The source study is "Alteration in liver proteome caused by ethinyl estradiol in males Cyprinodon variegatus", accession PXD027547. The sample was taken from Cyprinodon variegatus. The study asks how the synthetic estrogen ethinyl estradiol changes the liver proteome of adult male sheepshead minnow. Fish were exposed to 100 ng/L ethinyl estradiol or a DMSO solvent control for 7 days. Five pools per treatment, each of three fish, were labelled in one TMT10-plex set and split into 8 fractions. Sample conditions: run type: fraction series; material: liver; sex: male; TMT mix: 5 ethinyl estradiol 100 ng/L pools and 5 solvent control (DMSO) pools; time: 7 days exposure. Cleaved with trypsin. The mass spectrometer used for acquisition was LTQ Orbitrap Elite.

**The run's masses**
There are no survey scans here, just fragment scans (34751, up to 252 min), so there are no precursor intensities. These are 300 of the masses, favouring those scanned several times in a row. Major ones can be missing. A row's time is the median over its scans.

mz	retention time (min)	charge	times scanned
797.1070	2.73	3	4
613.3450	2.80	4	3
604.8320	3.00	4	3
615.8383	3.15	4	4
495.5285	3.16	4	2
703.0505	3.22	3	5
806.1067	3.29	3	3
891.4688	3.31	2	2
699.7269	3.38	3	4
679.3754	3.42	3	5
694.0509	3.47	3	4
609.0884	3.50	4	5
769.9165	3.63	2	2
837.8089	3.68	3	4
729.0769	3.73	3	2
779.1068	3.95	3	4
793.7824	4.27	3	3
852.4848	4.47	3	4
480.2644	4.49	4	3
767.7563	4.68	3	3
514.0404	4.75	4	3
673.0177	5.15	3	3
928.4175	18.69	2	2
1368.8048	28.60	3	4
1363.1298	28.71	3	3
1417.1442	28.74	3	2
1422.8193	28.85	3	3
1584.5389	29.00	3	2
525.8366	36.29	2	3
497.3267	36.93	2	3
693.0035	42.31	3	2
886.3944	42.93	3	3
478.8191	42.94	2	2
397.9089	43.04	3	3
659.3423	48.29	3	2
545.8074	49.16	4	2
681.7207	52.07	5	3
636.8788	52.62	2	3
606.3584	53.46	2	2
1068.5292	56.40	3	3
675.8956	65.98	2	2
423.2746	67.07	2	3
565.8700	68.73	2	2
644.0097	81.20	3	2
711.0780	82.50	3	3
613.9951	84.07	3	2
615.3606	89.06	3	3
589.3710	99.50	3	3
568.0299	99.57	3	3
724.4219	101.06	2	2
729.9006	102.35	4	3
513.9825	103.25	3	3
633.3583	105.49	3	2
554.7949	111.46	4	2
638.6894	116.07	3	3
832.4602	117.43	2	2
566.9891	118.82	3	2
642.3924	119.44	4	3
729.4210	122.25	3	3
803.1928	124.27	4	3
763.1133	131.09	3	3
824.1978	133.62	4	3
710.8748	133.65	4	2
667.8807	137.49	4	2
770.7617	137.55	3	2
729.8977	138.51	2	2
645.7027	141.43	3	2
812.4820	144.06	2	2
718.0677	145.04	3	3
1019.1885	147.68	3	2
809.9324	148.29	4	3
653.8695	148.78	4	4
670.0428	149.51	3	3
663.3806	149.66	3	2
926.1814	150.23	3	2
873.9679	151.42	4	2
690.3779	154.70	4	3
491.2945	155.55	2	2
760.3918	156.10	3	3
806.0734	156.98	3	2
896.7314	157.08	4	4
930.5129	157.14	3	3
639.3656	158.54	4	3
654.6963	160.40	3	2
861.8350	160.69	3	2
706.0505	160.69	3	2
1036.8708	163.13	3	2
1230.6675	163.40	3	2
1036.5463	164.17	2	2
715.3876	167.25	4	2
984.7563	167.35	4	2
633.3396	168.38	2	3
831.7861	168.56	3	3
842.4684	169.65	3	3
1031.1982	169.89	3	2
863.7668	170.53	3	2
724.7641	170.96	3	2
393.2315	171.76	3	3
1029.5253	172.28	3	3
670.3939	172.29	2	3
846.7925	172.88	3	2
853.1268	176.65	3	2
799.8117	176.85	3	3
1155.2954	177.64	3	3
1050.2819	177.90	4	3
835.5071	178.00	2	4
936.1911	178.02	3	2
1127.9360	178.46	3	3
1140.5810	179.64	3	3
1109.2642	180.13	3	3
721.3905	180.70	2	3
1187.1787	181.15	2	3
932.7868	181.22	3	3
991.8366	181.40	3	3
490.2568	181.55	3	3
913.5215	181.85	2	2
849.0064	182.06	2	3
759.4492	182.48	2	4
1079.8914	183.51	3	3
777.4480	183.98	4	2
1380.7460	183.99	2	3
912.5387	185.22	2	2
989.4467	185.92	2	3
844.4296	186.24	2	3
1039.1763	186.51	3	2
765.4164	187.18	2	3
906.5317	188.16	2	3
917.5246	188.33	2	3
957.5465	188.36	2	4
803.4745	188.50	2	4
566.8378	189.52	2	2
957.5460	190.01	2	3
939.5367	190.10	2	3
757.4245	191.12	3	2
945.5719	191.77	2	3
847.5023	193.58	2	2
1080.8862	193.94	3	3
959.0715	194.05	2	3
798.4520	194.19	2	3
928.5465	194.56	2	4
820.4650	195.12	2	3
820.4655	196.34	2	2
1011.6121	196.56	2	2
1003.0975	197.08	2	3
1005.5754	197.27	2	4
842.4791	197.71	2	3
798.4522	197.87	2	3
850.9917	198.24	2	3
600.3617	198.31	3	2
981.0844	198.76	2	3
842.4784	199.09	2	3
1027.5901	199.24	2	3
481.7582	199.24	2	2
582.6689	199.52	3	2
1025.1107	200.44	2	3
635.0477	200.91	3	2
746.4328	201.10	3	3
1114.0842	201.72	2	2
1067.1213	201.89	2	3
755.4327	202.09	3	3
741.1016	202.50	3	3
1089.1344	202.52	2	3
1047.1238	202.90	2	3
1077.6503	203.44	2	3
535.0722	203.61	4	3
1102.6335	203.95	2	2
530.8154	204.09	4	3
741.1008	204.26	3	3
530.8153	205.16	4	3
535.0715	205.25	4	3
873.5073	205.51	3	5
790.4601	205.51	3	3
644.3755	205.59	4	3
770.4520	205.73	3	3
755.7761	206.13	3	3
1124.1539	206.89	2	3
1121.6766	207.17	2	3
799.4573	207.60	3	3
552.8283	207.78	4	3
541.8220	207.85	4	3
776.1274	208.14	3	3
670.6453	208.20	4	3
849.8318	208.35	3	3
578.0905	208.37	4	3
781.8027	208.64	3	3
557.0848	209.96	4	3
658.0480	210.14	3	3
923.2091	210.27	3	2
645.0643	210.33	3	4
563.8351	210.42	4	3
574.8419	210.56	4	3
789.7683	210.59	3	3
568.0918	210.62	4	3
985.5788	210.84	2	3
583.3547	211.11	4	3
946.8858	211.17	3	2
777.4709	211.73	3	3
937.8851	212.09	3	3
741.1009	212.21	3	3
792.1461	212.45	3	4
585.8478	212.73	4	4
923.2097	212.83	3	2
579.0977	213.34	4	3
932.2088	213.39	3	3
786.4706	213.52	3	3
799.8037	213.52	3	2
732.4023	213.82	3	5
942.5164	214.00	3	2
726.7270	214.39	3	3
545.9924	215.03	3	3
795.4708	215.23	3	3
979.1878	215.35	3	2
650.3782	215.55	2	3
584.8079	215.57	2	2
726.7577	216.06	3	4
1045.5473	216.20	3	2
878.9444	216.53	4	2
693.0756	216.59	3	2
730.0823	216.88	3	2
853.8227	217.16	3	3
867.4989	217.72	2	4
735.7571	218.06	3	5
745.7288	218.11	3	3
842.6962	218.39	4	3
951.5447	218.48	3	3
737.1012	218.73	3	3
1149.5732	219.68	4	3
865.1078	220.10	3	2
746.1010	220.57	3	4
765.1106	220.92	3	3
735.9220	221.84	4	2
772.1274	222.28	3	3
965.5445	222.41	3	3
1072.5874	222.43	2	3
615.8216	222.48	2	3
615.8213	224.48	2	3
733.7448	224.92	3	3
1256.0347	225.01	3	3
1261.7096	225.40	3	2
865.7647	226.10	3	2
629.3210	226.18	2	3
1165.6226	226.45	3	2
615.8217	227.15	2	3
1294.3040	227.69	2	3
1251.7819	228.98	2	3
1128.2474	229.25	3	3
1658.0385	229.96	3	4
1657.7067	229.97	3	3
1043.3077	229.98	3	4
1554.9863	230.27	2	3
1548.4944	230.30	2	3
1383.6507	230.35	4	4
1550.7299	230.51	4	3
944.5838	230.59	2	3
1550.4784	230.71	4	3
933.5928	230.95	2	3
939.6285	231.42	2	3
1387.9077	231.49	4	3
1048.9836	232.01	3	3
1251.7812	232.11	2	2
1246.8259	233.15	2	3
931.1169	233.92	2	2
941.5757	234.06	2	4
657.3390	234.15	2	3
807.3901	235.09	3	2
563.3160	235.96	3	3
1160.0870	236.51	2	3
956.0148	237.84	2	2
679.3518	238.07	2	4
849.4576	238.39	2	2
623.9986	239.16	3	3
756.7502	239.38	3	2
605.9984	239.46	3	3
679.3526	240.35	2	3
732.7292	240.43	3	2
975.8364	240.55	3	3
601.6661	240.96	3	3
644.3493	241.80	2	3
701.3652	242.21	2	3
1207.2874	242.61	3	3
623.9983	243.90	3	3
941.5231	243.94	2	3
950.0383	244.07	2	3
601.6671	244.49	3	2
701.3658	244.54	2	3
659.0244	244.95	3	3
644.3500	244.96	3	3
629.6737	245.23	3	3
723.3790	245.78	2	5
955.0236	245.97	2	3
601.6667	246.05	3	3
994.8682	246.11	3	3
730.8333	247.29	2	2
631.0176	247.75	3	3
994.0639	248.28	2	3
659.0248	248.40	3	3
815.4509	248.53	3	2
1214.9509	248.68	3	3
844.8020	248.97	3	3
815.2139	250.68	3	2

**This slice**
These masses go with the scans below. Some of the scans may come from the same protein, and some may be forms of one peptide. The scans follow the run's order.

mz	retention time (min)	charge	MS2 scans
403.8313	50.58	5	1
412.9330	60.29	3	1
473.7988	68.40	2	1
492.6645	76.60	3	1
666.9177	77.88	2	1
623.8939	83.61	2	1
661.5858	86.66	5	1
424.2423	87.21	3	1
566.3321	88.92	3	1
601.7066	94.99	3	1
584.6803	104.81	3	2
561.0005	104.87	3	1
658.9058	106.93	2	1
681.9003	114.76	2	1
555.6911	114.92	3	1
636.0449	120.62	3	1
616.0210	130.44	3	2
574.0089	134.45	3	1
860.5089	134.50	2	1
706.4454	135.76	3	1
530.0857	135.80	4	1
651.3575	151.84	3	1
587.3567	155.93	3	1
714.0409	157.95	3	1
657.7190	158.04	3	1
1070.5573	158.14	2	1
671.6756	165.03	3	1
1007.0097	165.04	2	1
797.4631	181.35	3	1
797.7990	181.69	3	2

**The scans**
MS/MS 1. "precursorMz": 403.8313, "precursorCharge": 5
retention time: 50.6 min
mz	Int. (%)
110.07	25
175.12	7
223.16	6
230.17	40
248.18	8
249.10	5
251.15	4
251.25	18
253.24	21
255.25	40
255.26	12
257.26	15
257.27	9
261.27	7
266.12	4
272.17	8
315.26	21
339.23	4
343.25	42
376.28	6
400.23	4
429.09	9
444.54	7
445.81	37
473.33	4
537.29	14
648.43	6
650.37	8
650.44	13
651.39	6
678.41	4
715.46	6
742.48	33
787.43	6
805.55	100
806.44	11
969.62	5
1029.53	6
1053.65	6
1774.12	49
What each peak is: y(1) +R (175.12), y(2) +P (272.17), y(3) +Q (400.23), y(4) +H (537.29), y(5) +I (650.37), y(6) +H (787.43), y(8) +NQ (1029.53), b(1) +(tmt)-L (343.25), a(1) (315.26), immonium H (110.07), whole tag (230.17)
Matches:
  (tmt)-LPPAQHINQHIHQPR	secure

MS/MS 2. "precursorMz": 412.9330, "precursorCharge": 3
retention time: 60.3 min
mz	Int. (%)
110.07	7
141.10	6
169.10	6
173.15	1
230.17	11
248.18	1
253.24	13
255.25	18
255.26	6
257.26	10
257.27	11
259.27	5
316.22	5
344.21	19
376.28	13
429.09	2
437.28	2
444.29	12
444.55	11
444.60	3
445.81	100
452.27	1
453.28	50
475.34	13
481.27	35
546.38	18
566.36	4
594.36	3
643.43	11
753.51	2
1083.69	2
What each peak is: y(1) +K(tmt) (376.28), y(2) +V (475.34), y(3) +A (546.38), y(4) +P (643.43), b(2) +(tmt)-GG (344.21), b(3) +H (481.27), b(4) +L (594.36), a(2) (316.22), a(3) (453.28), a(4) (566.36), int. PA-CO (141.10), int. PA (169.10), immonium H (110.07), whole tag (230.17)
Matches:
  (tmt)-GGHLPAVK(tmt)	secure

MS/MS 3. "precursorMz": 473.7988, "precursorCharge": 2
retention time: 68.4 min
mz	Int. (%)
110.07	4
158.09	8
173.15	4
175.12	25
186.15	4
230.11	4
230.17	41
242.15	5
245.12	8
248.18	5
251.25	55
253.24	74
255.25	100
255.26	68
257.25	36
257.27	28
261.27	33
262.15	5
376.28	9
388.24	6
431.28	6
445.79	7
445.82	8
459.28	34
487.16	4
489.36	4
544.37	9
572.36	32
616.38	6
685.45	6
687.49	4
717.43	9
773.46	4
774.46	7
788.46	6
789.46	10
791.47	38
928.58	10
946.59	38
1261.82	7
What each peak is: y(1) +R (175.12), y(2) +S (262.15), y(6) (616.38), b(2) +(tmt)-TG (388.24), b(3) +A (459.28), b(4) +L (572.36), b(5) +L (685.45), y(1)-NH3 (158.09), y(2)-NH3 (245.12), a(3) (431.28), a(4) (544.37), precursor (946.59), whole tag (230.17)
Matches:
  (tmt)-TGALLSR	probable

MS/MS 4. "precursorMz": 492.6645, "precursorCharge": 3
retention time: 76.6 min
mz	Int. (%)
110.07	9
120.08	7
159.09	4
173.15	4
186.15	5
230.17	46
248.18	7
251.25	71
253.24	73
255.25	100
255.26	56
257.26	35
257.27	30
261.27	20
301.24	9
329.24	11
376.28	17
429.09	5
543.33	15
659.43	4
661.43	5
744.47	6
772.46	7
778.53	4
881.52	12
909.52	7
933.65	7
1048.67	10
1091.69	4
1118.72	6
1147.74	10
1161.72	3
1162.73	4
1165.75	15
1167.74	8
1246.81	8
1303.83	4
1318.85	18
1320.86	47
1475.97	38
What each peak is: y(1) +K(tmt) (376.28), y(4) +VTK(tmt) (933.65), y(5) +D (1048.67), y(6) +V (1147.74), b(1) +(tmt)-V (329.24), b(3) +VD (543.33), a(1) (301.24), precursor (1475.97), whole tag (230.17)
Matches:
  (tmt)-VVDVTK(tmt)K(tmt)	probable

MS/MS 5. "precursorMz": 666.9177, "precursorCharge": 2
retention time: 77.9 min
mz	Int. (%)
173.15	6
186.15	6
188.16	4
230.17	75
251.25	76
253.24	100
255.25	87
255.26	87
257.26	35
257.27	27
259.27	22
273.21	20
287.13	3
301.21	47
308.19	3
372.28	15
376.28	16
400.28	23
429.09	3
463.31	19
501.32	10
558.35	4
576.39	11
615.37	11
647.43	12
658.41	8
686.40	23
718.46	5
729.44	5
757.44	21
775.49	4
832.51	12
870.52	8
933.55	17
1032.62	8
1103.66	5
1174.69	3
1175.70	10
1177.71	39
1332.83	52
What each peak is: y(1) +K(tmt) (376.28), y(2) +S (463.31), y(3) +L (576.39), y(4) +A (647.43), y(5) +A (718.46), y(6) +G (775.49), y(7) +G (832.51), y(8) +T (933.55), y(9) +V (1032.62), b(1) +(tmt)-A (301.21), b(2) +V (400.28), b(3) +T (501.32), b(4) +G (558.35), b(5) +G (615.37), b(6) +A (686.40), b(7) +A (757.44), b(8) +L (870.52), a(1) (273.21), a(2) (372.28), a(7) (729.44), precursor-NH3(2+) (658.41), precursor (1332.83), int. TGGA (287.13), whole tag (230.17)
Matches:
  (tmt)-AVTGGAALSK(tmt)	secure

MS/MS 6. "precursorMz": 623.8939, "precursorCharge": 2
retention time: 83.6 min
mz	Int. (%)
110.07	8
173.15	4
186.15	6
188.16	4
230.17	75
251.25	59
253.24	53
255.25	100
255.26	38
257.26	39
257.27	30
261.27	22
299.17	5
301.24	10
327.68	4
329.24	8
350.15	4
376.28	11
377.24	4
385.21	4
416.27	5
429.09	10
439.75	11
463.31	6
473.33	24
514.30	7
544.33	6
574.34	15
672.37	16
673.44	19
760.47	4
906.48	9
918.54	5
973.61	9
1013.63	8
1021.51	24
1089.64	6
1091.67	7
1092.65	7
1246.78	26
What each peak is: y(1) +K(tmt) (376.28), y(2) +S (463.31), y(4) +PL (673.44), y(5) +S (760.47), y(7) +SA (918.54), b(1) +(tmt)-V (329.24), b(2) +S (416.27), b(4) +AS (574.34), a(1) (301.24), precursor (1246.78), whole tag (230.17)
Matches:
  (tmt)-VSASPLSK(tmt)	probable

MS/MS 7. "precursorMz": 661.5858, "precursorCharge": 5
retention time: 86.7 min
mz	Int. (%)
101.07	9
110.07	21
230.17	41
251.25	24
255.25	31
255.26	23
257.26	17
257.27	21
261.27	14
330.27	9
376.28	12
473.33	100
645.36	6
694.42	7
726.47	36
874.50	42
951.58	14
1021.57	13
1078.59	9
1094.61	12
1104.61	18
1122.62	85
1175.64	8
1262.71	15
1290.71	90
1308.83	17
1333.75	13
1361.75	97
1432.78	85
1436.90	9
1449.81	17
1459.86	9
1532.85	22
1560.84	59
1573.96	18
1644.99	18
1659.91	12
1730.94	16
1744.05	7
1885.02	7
What each peak is: y(1) +K(tmt) (376.28), y(2) +P (473.33), y(5) +PGV (726.47), y(7) +PQ (951.58), y(8) +K(tmt) (1308.83), y(9) +Q (1436.90), y(10) +H (1573.96), y(11) +A (1644.99), y(12) +V (1744.05), b(4) (874.50), b(5) +F (1021.57), b(6) +T (1122.62), b(8) +PA (1290.71), b(9) +A (1361.75), b(10) +A (1432.78), b(11) +Q (1560.84), b(12) +V (1659.91), b(13) +A (1730.94), b(6)-H2O (1104.61), a(8) (1262.71), a(9) (1333.75), a(11) (1532.85), int. AHQK(tmt) (694.42), immonium Q (101.07), immonium H (110.07), whole tag (230.17)
Matches:
  (tmt)-GDK(tmt)DFTPAAAQVAHQK(tmt)PQPGVPK(tmt)	secure

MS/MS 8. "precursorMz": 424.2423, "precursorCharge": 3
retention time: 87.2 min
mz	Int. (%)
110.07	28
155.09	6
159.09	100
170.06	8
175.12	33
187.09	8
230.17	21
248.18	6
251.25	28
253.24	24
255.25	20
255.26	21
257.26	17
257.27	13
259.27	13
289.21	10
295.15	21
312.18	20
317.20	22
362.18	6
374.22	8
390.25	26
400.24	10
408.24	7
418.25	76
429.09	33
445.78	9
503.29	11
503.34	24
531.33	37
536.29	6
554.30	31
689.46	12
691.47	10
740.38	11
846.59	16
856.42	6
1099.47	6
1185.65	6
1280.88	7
What each peak is: y(1) +R (175.12), y(2) +H (312.18), y(4) +EL (554.30), y(5) +W (740.38), b(1) +(tmt)-S (317.20), b(2) +T (418.25), b(3) +L (531.33), y(2)-NH3 (295.15), y(3)-NH3 (408.24), y(4)-H2O (536.29), y(5)-NH3(2+) (362.18), b(2)-H2O (400.24), a(1) (289.21), a(2) (390.25), a(3) (503.34), immonium H (110.07), immonium W (159.09), whole tag (230.17)
Matches:
  (tmt)-STLWELHR	probable

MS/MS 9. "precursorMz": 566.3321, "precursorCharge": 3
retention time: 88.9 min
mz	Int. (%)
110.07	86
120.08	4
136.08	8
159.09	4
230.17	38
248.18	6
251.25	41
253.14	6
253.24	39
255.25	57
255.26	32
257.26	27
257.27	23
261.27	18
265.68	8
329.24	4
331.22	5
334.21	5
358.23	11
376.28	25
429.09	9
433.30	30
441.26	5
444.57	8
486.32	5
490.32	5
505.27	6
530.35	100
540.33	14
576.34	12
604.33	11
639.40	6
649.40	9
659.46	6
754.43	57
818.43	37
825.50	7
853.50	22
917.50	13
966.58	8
What each peak is: y(1) +K(tmt) (376.28), y(2) +G (433.30), y(3) +P (530.35), y(3)(2+) (265.68), y(4)(2+) +H (334.21), b(1) +(tmt)-Q (358.23), b(2) +M(ox) (505.27), b(3) +V (604.33), b(5) +VD (818.43), b(6) +V (917.50), y(4)-H2O (649.40), b(2)-CH4SO (441.26), b(3)-CH4SO (540.33), b(4)-CH4SO (639.40), b(5)-CH4SO (754.43), b(6)-CH4SO (853.50), b(7)-CH4SO (966.58), a(3) (576.34), immonium H (110.07), whole tag (230.17)
Matches:
  (tmt)-QM(ox)VVDVLHPGK(tmt)	secure

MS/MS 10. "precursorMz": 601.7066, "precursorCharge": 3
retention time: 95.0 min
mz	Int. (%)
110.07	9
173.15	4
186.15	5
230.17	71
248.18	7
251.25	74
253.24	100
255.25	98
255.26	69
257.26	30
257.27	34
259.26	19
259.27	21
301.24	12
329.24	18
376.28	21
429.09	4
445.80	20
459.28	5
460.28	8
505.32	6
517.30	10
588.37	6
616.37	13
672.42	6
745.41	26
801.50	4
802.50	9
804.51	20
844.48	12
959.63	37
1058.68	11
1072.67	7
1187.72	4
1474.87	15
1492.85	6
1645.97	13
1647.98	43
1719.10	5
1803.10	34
What each peak is: y(1) +K(tmt) (376.28), y(2) +E (505.32), y(4) +PK(tmt) (959.63), y(8)(2+) (672.42), y(9) +M (1474.87), b(1) +(tmt)-V (329.24), b(2) +M (460.28), b(3) +G (517.30), b(4) +V (616.37), b(5) +E (745.41), b(6) +V (844.48), a(1) (301.24), a(4) (588.37), precursor (1803.10), whole tag (230.17)
Matches:
  (tmt)-VMGVEVPK(tmt)EK(tmt)	secure

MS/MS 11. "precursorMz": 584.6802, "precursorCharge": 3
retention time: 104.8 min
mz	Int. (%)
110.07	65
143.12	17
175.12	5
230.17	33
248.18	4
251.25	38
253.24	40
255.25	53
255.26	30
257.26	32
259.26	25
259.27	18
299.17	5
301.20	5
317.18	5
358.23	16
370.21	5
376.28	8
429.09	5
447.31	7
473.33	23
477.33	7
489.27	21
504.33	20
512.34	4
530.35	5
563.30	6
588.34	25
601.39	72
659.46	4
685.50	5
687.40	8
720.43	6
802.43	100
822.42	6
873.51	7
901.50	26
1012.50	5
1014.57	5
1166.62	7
What each peak is: y(2) +K(tmt)A (447.31), y(3) +G (504.33), y(4) +P (601.39), y(4)(2+) (301.20), b(1) +(tmt)-Q (358.23), b(2) +M (489.27), b(3) +V (588.34), b(4) +V (687.40), b(5) +D (802.43), b(6) +V (901.50), a(6) (873.51), int. PGK(tmt) (512.34), immonium H (110.07), whole tag (230.17)
Matches:
  (tmt)-QMVVDVLHPGK(tmt)A	secure

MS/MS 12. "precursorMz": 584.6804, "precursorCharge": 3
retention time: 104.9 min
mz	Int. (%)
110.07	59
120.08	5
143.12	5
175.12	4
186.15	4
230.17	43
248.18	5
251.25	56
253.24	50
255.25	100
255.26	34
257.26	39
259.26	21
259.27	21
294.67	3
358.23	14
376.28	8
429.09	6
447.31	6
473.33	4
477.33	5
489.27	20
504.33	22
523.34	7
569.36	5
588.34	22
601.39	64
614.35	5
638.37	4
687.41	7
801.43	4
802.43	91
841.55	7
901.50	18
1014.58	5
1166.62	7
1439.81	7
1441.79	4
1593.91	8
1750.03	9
Same precursor as scan 11 and at about the same time. The peaks in common include scan 11's b(2), b(3), b(4), b(5), b(6), y(2), y(3) and y(4).
What each peak is: y(2) +K(tmt)A (447.31), y(3) +G (504.33), y(4) +P (601.39), b(1) +(tmt)-Q (358.23), b(2) +M (489.27), b(3) +V (588.34), b(4) +V (687.41), b(5) +D (802.43), b(6) +V (901.50), b(7) +L (1014.58), immonium H (110.07), whole tag (230.17)
Matches:
  (tmt)-QMVVDVLHPGK(tmt)A	secure

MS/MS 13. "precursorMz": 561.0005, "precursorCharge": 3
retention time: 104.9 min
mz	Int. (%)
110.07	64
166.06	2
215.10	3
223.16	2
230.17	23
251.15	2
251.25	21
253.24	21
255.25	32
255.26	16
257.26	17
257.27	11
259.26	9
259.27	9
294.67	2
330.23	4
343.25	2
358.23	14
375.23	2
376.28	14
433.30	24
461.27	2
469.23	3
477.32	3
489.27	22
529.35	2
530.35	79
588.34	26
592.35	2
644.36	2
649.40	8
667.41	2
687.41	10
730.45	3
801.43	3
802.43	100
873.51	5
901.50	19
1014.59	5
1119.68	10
Against scan 9, the neutral mass is about 15.99 Da lighter. Shared peaks include that scan's b(1), y(1), y(2) and y(3). Moved by the same mass: that scan's b(2) to 489.27, b(3) to 588.34, b(5) to 802.43, b(6) to 901.50.
What each peak is: y(1) +K(tmt) (376.28), y(2) +G (433.30), y(3) +P (530.35), y(4) +H (667.41), b(1) +(tmt)-Q (358.23), b(2) +M (489.27), b(3) +V (588.34), b(4) +V (687.41), b(5) +D (802.43), b(6) +V (901.50), b(7) +L (1014.59), y(4)-H2O (649.40), b(10)-H2O(2+) (644.36), a(1) (330.23), a(2) (461.27), a(6) (873.51), int. VD (215.10), int. LH-CO (223.16), int. LH (251.15), immonium H (110.07), whole tag (230.17)
Matches:
  (tmt)-QMVVDVLHPGK(tmt)	secure

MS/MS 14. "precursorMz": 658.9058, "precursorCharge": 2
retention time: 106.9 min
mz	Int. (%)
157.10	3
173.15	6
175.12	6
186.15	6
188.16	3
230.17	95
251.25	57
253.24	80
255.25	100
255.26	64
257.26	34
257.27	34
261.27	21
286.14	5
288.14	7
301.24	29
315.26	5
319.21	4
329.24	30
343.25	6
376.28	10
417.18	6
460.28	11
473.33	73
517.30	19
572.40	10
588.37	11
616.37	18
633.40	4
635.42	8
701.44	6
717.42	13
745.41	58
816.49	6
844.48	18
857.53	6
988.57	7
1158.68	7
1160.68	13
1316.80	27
Relative to scan 10, this peptide measures about 486.30 Da lighter. Recurring here: scan 10's b(1), b(2), b(3), b(4), b(5), b(6) and y(1). Shifted by that mass: scan 10's y(4) to 473.33 (y(2) here), y(9) to 988.57 (y(7) here).
What each peak is: y(1) +K(tmt) (376.28), y(2) +P (473.33), y(3) +V (572.40), y(4) +E (701.44), y(6) +GV (857.53), y(7) +M (988.57), b(1) +(tmt)-V (329.24), b(2) +M (460.28), b(3) +G (517.30), b(4) +V (616.37), b(5) +E (745.41), b(6) +V (844.48), a(1) (301.24), a(4) (588.37), a(5) (717.42), a(6) (816.49), precursor (1316.80), int. GVE (286.14), int. MGV (288.14), int. MGVE (417.18), whole tag (230.17)
Matches:
  (tmt)-VMGVEVPK(tmt)	secure

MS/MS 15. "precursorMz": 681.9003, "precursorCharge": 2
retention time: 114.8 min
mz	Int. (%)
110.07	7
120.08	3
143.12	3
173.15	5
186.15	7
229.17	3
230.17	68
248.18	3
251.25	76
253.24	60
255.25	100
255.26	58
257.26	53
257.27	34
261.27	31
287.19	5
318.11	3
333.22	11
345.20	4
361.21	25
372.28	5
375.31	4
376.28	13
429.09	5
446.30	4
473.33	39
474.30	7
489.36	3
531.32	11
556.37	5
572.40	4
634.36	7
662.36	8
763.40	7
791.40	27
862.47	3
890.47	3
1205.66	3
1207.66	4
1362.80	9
What each peak is: y(1) +K(tmt) (376.28), y(2) +P (473.33), y(3) +V (572.40), b(1) +(tmt)-M (361.21), b(2) +I (474.30), b(3) +G (531.32), b(4) +M (662.36), b(5) +E (791.40), b(6) +V (890.47), a(1) (333.22), a(2) (446.30), a(4) (634.36), a(5) (763.40), a(6) (862.47), precursor (1362.80), int. GME (318.11), whole tag (230.17)
Matches:
  (tmt)-MIGMEVPK(tmt)	secure

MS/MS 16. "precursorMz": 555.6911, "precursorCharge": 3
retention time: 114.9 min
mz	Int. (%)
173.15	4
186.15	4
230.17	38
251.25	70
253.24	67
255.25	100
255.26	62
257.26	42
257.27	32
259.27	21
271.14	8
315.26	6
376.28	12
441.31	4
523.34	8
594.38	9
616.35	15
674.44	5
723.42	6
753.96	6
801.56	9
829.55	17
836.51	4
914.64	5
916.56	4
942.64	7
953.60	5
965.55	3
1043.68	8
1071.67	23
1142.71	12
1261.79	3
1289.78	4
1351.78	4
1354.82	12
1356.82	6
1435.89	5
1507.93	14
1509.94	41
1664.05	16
What each peak is: y(1) +K(tmt) (376.28), y(2) +F (523.34), y(3) +A (594.38), y(4) +E (723.42), y(5) +L (836.51), y(6) +E (965.55), b(3) +(tmt)-LK(tmt)E (829.55), b(4) +L (942.64), b(5) +E (1071.67), b(6) +A (1142.71), b(7) +F (1289.78), a(1) (315.26), a(3) (801.56), a(4) (914.64), a(5) (1043.68), a(7) (1261.79), whole tag (230.17)
Matches:
  (tmt)-LK(tmt)ELEAFK(tmt)	secure

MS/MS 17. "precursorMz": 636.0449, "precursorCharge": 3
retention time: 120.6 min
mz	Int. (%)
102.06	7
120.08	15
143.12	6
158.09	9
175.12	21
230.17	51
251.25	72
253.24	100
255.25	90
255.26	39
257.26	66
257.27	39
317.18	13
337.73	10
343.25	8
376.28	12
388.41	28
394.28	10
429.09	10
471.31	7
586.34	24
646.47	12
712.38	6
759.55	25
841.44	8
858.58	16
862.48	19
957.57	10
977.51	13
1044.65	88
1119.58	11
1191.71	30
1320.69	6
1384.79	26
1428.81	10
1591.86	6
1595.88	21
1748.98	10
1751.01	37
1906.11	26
What each peak is: y(1) +R (175.12), y(7) (862.48), y(8) +D (977.51), y(10) +AA (1119.58), b(2)(2+) +(tmt)-K(tmt)S (337.73), b(3)(2+) +I (394.28), b(4) +A (858.58), b(6) +AD (1044.65), b(7) +F (1191.71), y(1)-NH3 (158.09), a(2) (646.47), a(3) (759.55), precursor (1906.11), immonium E (102.06), immonium F (120.08), whole tag (230.17)
Matches:
  (tmt)-K(tmt)SIAADFIEQGIR	secure

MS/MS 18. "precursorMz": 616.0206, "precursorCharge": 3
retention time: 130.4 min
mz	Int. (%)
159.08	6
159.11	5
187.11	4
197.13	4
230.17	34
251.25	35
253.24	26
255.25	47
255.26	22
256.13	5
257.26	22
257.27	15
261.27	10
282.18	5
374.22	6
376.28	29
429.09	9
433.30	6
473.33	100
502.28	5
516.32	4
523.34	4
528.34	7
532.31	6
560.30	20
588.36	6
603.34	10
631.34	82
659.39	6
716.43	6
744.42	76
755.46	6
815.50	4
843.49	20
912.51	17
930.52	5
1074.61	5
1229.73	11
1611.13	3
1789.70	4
What each peak is: y(1) +K(tmt) (376.28), y(2) +P (473.33), y(3) +D (588.36), y(4) +A (659.39), y(8)(2+) (502.28), b(2) +(tmt)-GS (374.22), b(3) +W (560.30), b(4) +A (631.34), b(5) +L (744.42), b(6) +V (843.49), b(7) +S (930.52), b(7)-H2O (912.51), a(3) (532.31), a(4) (603.34), a(5) (716.43), a(6) (815.50), int. SA (159.08), int. VS-CO (159.11), int. VS (187.11), whole tag (230.17)
Matches:
  (tmt)-GSWALVSVSAADPK(tmt)	secure

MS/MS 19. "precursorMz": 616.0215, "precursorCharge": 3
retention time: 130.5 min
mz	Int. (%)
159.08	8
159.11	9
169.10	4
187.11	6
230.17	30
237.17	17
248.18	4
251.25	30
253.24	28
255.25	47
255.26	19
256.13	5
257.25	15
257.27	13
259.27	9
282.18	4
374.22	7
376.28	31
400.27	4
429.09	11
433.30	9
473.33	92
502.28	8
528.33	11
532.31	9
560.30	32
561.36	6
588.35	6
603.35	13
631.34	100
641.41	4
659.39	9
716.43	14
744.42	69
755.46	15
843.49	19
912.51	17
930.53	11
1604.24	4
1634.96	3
The same precursor as scan 18 and at about the same time. The peaks in common include that scan's b(5), b(6), b(7), y(1), y(2), y(3), y(4) and y(8)(2+).
What each peak is: y(1) +K(tmt) (376.28), y(2) +P (473.33), y(2)(2+) (237.17), y(3) +D (588.35), y(4) +A (659.39), y(8)(2+) (502.28), b(2) +(tmt)-GS (374.22), b(3) +W (560.30), b(4) +A (631.34), b(5) +L (744.42), b(6) +V (843.49), b(7) +S (930.53), b(7)-H2O (912.51), a(3) (532.31), a(4) (603.35), a(5) (716.43), int. SA (159.08), int. VS-CO (159.11), int. VS-H2O (169.10), int. VS (187.11), whole tag (230.17)
Matches:
  (tmt)-GSWALVSVSAADPK(tmt)	secure

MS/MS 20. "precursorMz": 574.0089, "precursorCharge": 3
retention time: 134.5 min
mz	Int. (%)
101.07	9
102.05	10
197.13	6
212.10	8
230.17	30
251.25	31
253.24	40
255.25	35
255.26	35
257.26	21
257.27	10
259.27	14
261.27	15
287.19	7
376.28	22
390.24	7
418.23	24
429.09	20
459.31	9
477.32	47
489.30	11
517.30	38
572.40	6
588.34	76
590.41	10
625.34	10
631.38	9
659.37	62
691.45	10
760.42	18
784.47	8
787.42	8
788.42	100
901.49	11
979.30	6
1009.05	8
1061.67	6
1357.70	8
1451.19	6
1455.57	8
What each peak is: y(1) +K(tmt) (376.28), y(2) +T (477.32), y(3) +L (590.41), y(4) +T (691.45), b(1) +(tmt)-G (287.19), b(2) +M (418.23), b(3) +V (517.30), b(4) +A (588.34), b(5) +A (659.37), b(6) +E (788.42), y(2)-H2O (459.31), y(3)-H2O (572.40), a(2) (390.24), a(3) (489.30), a(5) (631.38), a(6) (760.42), immonium Q (101.07), immonium E (102.05), whole tag (230.17)
Matches:
  (tmt)-GMVAAEIQTLTK(tmt)	secure

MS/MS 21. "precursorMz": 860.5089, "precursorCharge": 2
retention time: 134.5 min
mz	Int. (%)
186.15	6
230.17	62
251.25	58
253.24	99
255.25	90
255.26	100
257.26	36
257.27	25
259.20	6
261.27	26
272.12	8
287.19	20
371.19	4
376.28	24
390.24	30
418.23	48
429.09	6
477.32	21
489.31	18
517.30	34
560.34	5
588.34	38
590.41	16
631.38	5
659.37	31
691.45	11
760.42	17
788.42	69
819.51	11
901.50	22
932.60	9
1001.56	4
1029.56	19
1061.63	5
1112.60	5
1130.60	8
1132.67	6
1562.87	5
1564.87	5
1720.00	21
The same neutral mass as scan 20, at another charge and at about the same time. The peaks in common include that scan's b(3), b(4), b(5), b(6), y(1), y(2), y(3) and y(4).
What each peak is: y(1) +K(tmt) (376.28), y(2) +T (477.32), y(3) +L (590.41), y(4) +T (691.45), y(5) +Q (819.51), y(6) +I (932.60), y(7) +E (1061.63), y(8) +A (1132.67), b(1) +(tmt)-G (287.19), b(2) +M (418.23), b(3) +V (517.30), b(4) +A (588.34), b(5) +A (659.37), b(6) +E (788.42), b(7) +I (901.50), b(8) +Q (1029.56), b(9) +T (1130.60), b(9)-H2O (1112.60), a(1) (259.20), a(2) (390.24), a(3) (489.31), a(4) (560.34), a(5) (631.38), a(6) (760.42), a(8) (1001.56), precursor (1720.00), int. AAE (272.12), int. EIQ (371.19), whole tag (230.17)
Matches:
  (tmt)-GMVAAEIQTLTK(tmt)	secure

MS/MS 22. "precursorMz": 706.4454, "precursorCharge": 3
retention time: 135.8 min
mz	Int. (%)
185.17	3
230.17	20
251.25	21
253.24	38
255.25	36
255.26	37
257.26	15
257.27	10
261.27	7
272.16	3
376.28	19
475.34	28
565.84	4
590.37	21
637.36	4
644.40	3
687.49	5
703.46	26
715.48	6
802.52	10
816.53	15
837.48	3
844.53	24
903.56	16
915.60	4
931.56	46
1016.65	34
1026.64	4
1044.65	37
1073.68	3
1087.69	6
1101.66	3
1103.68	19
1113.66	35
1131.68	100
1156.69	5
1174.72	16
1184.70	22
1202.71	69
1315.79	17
What each peak is: y(1) +K(tmt) (376.28), y(2) +V (475.34), y(3) +D (590.37), y(4) +L (703.46), y(5) +V (802.52), y(6) +L (915.60), y(8) +SA (1073.68), b(3) +(tmt)-K(tmt)GA (715.48), b(4) +E (844.53), b(5) +S (931.56), b(6) +L (1044.65), b(7) +S (1131.68), b(8) +A (1202.71), b(9) +L (1315.79), b(6)-H2O (1026.64), b(7)-H2O (1113.66), b(8)-H2O (1184.70), a(3) (687.49), a(4) (816.53), a(5) (903.56), a(6) (1016.65), a(7) (1103.68), a(8) (1174.72), int. LSA (272.16), whole tag (230.17)
Matches:
  (tmt)-K(tmt)GAESLSALVLDVK(tmt)	secure

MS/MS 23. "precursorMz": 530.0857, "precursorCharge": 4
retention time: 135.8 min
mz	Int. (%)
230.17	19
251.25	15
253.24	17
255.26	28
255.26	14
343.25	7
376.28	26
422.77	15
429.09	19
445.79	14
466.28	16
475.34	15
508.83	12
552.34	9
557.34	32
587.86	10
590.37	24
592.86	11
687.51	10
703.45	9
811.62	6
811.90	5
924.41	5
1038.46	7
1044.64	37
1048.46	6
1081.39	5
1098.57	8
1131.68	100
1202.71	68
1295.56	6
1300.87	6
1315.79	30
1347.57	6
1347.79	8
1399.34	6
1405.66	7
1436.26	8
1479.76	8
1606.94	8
The same neutral mass as scan 22, at another charge and at about the same time. Shared peaks include that scan's b(6), b(7), b(8), b(9), y(1), y(2), y(3) and y(4).
What each peak is: y(1) +K(tmt) (376.28), y(2) +V (475.34), y(3) +D (590.37), y(4) +L (703.45), b(4)(2+) (422.77), b(5)(2+) +S (466.28), b(6) +L (1044.64), b(7) +S (1131.68), b(8) +A (1202.71), b(9) +L (1315.79), b(7)-H2O(2+) (557.34), b(8)-H2O(2+) (592.86), whole tag (230.17)
Matches:
  (tmt)-K(tmt)GAESLSALVLDVK(tmt)	secure

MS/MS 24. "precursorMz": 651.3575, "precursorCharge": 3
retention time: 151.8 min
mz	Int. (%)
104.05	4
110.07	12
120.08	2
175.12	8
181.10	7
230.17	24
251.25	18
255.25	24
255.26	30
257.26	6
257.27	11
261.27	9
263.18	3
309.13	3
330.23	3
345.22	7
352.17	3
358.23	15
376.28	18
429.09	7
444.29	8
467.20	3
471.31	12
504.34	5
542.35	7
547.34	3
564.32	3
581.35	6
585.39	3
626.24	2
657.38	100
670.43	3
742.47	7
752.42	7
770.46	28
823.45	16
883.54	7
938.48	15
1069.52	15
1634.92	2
What each peak is: y(1) +R (175.12), y(3) +GI (345.22), y(4) +V (444.29), y(5) +H (581.35), y(7) +GN (752.42), y(8) +A (823.45), y(9) +D (938.48), y(10) +M (1069.52), b(1) +(tmt)-Q (358.23), b(2) +L (471.31), b(3) +A (542.35), b(4) +D (657.38), b(5) +L (770.46), b(6) +L (883.54), y(5)-NH3 (564.32), a(1) (330.23), a(5) (742.47), int. GNH (309.13), immonium M (104.05), immonium H (110.07), whole tag (230.17)
Matches:
  (tmt)-QLADLLMDAGNHVGIR	secure

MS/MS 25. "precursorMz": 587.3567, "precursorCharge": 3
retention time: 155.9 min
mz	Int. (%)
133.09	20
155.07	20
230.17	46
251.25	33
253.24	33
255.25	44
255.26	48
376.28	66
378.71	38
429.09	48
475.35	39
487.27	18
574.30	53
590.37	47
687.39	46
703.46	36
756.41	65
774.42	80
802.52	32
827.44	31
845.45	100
Relative to scan 23, this peptide measures about 357.27 Da lighter. The peaks in common include scan 23's y(1), y(2), y(3) and y(4). Moved by the same mass: scan 23's b(6) to 687.39 (b(5) here), b(7) to 774.42 (b(6) here), b(8) to 845.45 (b(7) here).
What each peak is: y(1) +K(tmt) (376.28), y(2) +V (475.35), y(3) +D (590.37), y(4) +L (703.46), y(5) +V (802.52), b(3) +(tmt)-GAE (487.27), b(4) +S (574.30), b(5) +L (687.39), b(6) +S (774.42), b(7) +A (845.45), b(6)-H2O (756.41), b(7)-H2O (827.44), whole tag (230.17)
Matches:
  (tmt)-GAESLSALVLDVK(tmt)	secure

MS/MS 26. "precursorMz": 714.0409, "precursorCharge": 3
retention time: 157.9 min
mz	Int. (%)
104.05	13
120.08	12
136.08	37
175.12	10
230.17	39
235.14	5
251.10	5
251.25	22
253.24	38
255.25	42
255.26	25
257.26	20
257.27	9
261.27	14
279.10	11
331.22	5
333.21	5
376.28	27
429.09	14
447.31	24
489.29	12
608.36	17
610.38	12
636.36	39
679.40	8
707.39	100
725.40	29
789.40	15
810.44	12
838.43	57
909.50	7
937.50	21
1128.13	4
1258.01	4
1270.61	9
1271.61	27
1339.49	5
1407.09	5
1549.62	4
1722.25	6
What each peak is: y(1) +K(tmt) (376.28), y(2) +A (447.31), y(3) +Y (610.38), y(4) +D (725.40), b(1) +(tmt)-T (331.22), b(3) +TG (489.29), b(4) +F (636.36), b(5) +A (707.39), b(6) +M (838.43), b(7) +V (937.50), a(4) (608.36), a(5) (679.40), a(6) (810.44), int. YD-CO (251.10), int. YD (279.10), immonium M (104.05), immonium F (120.08), immonium Y (136.08), whole tag (230.17)
Matches:
  (tmt)-TTGFAMVYDSLDYAK(tmt)	secure

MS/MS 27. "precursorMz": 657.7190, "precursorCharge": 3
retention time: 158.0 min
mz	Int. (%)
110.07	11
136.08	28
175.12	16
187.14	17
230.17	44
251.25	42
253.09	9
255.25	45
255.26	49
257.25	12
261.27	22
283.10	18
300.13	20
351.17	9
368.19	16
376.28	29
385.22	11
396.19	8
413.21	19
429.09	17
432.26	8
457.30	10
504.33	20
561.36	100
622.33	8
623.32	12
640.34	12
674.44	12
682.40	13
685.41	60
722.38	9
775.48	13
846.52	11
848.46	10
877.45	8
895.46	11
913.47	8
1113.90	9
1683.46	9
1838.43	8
What each peak is: y(1) +K(tmt) (376.28), y(2) +Q (504.33), y(3) +G (561.36), y(4) +I (674.44), y(5) +T (775.48), y(6) +A (846.52), b(3) +QGN (300.13), b(4) +I (413.21), b(6) +IN (640.34), b(9) +VSS (913.47), b(3)-NH3 (283.10), b(4)-NH3 (396.19), b(6)-H2O (622.33), b(6)-NH3 (623.32), b(7)-NH3 (722.38), b(9)-H2O (895.46), a(4) (385.22), whole tag (230.17)
Matches:
  QGNIINVSSLVATIGQK(tmt)	secure

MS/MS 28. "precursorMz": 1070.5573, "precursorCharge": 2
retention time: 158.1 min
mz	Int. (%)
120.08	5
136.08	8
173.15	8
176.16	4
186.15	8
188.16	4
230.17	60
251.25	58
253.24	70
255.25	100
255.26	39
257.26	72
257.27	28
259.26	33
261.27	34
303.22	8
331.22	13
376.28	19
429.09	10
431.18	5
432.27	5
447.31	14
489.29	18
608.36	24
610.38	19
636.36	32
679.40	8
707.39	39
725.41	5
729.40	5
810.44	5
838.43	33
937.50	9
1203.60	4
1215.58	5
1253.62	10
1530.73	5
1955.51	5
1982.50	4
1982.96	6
Same neutral mass as scan 26, in a different charge state and at about the same time. Recurring here: that scan's b(4), b(5), b(6), b(7), y(1), y(2), y(3) and y(4).
What each peak is: y(1) +K(tmt) (376.28), y(2) +A (447.31), y(3) +Y (610.38), y(4) +D (725.41), y(8) (1203.60), b(1) +(tmt)-T (331.22), b(2) +T (432.27), b(3) +G (489.29), b(4) +F (636.36), b(5) +A (707.39), b(6) +M (838.43), b(7) +V (937.50), b(9) +YD (1215.58), b(12) +SLD (1530.73), a(1) (303.22), a(4) (608.36), a(5) (679.40), a(6) (810.44), int. DSLD (431.18), immonium F (120.08), immonium Y (136.08), whole tag (230.17)
Matches:
  (tmt)-TTGFAMVYDSLDYAK(tmt)	secure

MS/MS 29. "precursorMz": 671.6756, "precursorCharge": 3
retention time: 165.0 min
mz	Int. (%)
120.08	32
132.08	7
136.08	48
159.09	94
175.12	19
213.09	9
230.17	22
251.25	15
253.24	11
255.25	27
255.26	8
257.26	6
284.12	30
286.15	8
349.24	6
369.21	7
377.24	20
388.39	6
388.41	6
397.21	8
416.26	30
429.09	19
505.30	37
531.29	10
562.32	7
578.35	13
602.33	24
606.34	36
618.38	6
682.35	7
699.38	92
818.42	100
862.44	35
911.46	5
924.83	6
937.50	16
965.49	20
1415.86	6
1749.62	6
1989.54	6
What each peak is: y(1) +R (175.12), y(3) +LQ (416.26), y(4) +D (531.29), y(5) +A (602.33), y(6) +P (699.38), y(7) +Y (862.44), b(1) +(tmt)-F (377.24), b(2) +Q (505.30), b(3) +T (606.34), b(5) +PD (818.42), b(6) +F (965.49), y(2)-NH3 (286.15), y(6)-NH3 (682.35), a(1) (349.24), a(3) (578.35), a(6) (937.50), int. PD (213.09), int. PAD (284.12), int. PADL (397.21), immonium F (120.08), immonium Y (136.08), immonium W (159.09), whole tag (230.17)
Matches:
  (tmt)-FQTPDFWYPADLQR	secure

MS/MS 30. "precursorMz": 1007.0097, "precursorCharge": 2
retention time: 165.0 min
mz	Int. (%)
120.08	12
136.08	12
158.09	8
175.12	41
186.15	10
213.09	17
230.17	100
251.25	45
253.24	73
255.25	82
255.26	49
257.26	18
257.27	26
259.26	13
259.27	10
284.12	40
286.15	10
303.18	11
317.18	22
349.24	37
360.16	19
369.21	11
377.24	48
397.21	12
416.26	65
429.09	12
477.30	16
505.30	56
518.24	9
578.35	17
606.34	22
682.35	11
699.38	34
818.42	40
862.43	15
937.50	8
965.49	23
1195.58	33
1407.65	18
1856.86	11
Same neutral mass as scan 29, in a different charge state and at about the same time. Recurring here: that scan's b(2), b(3), b(5), b(6), y(1), y(3), y(6) and y(7).
What each peak is: y(1) +R (175.12), y(2) +Q (303.18), y(3) +L (416.26), y(6) +PAD (699.38), y(7) +Y (862.43), y(9) +FW (1195.58), b(1) +(tmt)-F (377.24), b(2) +Q (505.30), b(3) +T (606.34), b(5) +PD (818.42), b(6) +F (965.49), y(1)-NH3 (158.09), y(2)-NH3 (286.15), y(6)-NH3 (682.35), a(1) (349.24), a(2) (477.30), a(3) (578.35), a(6) (937.50), int. PD (213.09), int. PAD (284.12), int. PDF (360.16), int. PADL (397.21), int. WYPA (518.24), immonium F (120.08), immonium Y (136.08), whole tag (230.17)
Matches:
  (tmt)-FQTPDFWYPADLQR	secure

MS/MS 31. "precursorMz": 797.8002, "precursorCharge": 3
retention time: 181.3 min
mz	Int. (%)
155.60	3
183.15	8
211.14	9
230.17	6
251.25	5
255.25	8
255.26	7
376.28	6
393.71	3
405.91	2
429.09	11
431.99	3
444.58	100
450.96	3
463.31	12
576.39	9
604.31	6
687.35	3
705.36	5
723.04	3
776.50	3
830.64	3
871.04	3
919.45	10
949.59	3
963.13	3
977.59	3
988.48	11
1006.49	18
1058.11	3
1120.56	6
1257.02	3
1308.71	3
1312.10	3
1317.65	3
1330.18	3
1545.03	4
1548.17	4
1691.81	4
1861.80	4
What each peak is: y(1) +K(tmt) (376.28), y(2) +S (463.31), y(3) +I (576.39), y(5) +SI (776.50), b(4) (604.31), b(5) +T (705.36), b(7) +VD (919.45), b(8) +S (1006.49), b(5)-H2O (687.35), b(8)-H2O (988.48), whole tag (230.17)
Matches:
  (tmt)-DATSTVDSLPLITASIISK(tmt) at M+1	probable

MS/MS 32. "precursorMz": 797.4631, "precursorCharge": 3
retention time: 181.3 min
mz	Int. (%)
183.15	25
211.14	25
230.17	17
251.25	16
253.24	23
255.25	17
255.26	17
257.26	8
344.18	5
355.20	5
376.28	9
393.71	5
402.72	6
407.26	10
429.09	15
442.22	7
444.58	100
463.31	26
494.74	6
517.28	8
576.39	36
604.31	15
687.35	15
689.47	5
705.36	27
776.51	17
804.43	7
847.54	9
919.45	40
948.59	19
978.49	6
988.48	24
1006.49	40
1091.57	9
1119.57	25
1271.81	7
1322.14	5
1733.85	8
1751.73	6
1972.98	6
What each peak is: y(1) +K(tmt) (376.28), y(2) +S (463.31), y(3) +I (576.39), y(4) +I (689.47), y(5) +S (776.51), y(6) +A (847.54), y(7) +T (948.59), y(10) +PLI (1271.81), b(3) +(tmt)-DAT (517.28), b(4) +S (604.31), b(5) +T (705.36), b(6) +V (804.43), b(7) +D (919.45), b(8) +S (1006.49), b(9) +L (1119.57), b(5)-H2O (687.35), b(8)-H2O (988.48), a(8) (978.49), a(9) (1091.57), int. LP-CO (183.15), int. LP (211.14), whole tag (230.17)
Matches:
  (tmt)-DATSTVDSLPLITASIISK(tmt)	secure

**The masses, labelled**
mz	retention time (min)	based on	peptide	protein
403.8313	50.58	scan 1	(tmt)-LPPAQHINQHIHQPR	Death-associated protein (A0A3Q2CCU6)
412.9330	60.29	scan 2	(tmt)-GGHLPAVK(tmt)	Death-associated protein (A0A3Q2CCU6)
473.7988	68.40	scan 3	(tmt)-TGALLSR	Thymidine phosphorylase (A0A3Q2EFP3)
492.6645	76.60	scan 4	(tmt)-VVDVTK(tmt)K(tmt)	Dehydrogenase/reductase SDR family member 6 (A0A3Q2CY95)
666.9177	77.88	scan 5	(tmt)-AVTGGAALSK(tmt)	Thymidine phosphorylase (A0A3Q2EFP3)
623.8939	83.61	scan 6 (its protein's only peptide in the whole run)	(tmt)-VSASPLSK(tmt)	Thioredoxin-related transmembrane protein 2b (A0A3Q2CBJ6) (rests on one peptide)
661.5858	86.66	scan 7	(tmt)-GDK(tmt)DFTPAAAQVAHQK(tmt)PQPGVPK(tmt)	Death-associated protein (A0A3Q2CCU6)
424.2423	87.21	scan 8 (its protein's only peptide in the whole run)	(tmt)-STLWELHR	CCAAT/enhancer-binding protein zeta (A0A3Q2DA84) (rests on one peptide)
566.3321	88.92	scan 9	(tmt)-QM(ox)VVDVLHPGK(tmt)	40S ribosomal protein S24 (A0A3Q2D381)
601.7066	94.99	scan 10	(tmt)-VMGVEVPK(tmt)EK(tmt)	Glutathione S-transferase theta 1b (A0A3Q2CSC1)
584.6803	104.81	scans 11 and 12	(tmt)-QMVVDVLHPGK(tmt)A	40S ribosomal protein S24 (A0A3Q2D381)
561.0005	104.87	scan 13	(tmt)-QMVVDVLHPGK(tmt)	40S ribosomal protein S24 (A0A3Q2D381)
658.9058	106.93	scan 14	(tmt)-VMGVEVPK(tmt)	Glutathione S-transferase theta 1b (A0A3Q2CSC1)
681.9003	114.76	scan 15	(tmt)-MIGMEVPK(tmt)	a variant or close relative of Glutathione S-transferase theta 1b (A0A3Q2CSC1)
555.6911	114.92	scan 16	(tmt)-LK(tmt)ELEAFK(tmt)	Dehydrogenase/reductase SDR family member 6 (A0A3Q2CY95)
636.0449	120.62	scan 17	(tmt)-K(tmt)SIAADFIEQGIR	Dehydrogenase/reductase SDR family member 6 (A0A3Q2CY95)
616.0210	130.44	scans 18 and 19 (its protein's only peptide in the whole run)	(tmt)-GSWALVSVSAADPK(tmt)	Apolipoprotein M (A0A3Q2DF25) (rests on one peptide)
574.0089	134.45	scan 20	(tmt)-GMVAAEIQTLTK(tmt)	Thymidine phosphorylase (A0A3Q2EFP3)
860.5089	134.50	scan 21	(tmt)-GMVAAEIQTLTK(tmt)	Thymidine phosphorylase (A0A3Q2EFP3)
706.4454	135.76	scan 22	(tmt)-K(tmt)GAESLSALVLDVK(tmt)	Thymidine phosphorylase (A0A3Q2EFP3)
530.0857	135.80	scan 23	(tmt)-K(tmt)GAESLSALVLDVK(tmt)	Thymidine phosphorylase (A0A3Q2EFP3)
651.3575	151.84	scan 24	(tmt)-QLADLLMDAGNHVGIR	Thymidine phosphorylase (A0A3Q2EFP3)
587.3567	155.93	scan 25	(tmt)-GAESLSALVLDVK(tmt)	Thymidine phosphorylase (A0A3Q2EFP3)
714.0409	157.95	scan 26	(tmt)-TTGFAMVYDSLDYAK(tmt)	40S ribosomal protein S24 (A0A3Q2D381)
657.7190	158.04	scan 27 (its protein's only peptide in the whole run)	QGNIINVSSLVATIGQK(tmt)	Hydroxysteroid (17-beta) dehydrogenase 14 (A0A3Q2D2X1) (rests on one peptide)
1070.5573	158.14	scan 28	(tmt)-TTGFAMVYDSLDYAK(tmt)	40S ribosomal protein S24 (A0A3Q2D381)
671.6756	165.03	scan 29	(tmt)-FQTPDFWYPADLQR	Glutathione S-transferase theta 1b (A0A3Q2CSC1)
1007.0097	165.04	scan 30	(tmt)-FQTPDFWYPADLQR	Glutathione S-transferase theta 1b (A0A3Q2CSC1)
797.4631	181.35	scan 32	(tmt)-DATSTVDSLPLITASIISK(tmt)	Thymidine phosphorylase (A0A3Q2EFP3)
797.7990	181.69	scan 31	(tmt)-DATSTVDSLPLITASIISK(tmt) at M+1	Thymidine phosphorylase (A0A3Q2EFP3)

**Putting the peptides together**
- Scans 1, 2 and 7: 3 peptides of Death-associated protein (A0A3Q2CCU6). These scans cover residues 13-20 and 67-104 of its 105 residues.
- Scans 3, 5, 20, 21, 22, 23, 24, 25, 31 and 32: 7 peptides of Thymidine phosphorylase (A0A3Q2EFP3). These scans cover residues 50-61, 171-203, 218-240 and 301-310 of its 449 residues.
- Scans 4, 16 and 17: 3 peptides of Dehydrogenase/reductase SDR family member 6 (A0A3Q2CY95). These scans cover residues 43-50, 56-62 and 159-171 of its 245 residues.
- Scans 9, 11, 12, 13, 26 and 28: 3 peptides of 40S ribosomal protein S24 (A0A3Q2D381). These scans cover residues 22-33 and 69-83 of its 132 residues.
- Scans 10, 14, 15, 29 and 30: 4 peptides of Glutathione S-transferase theta 1b (A0A3Q2CSC1) or of its close relatives.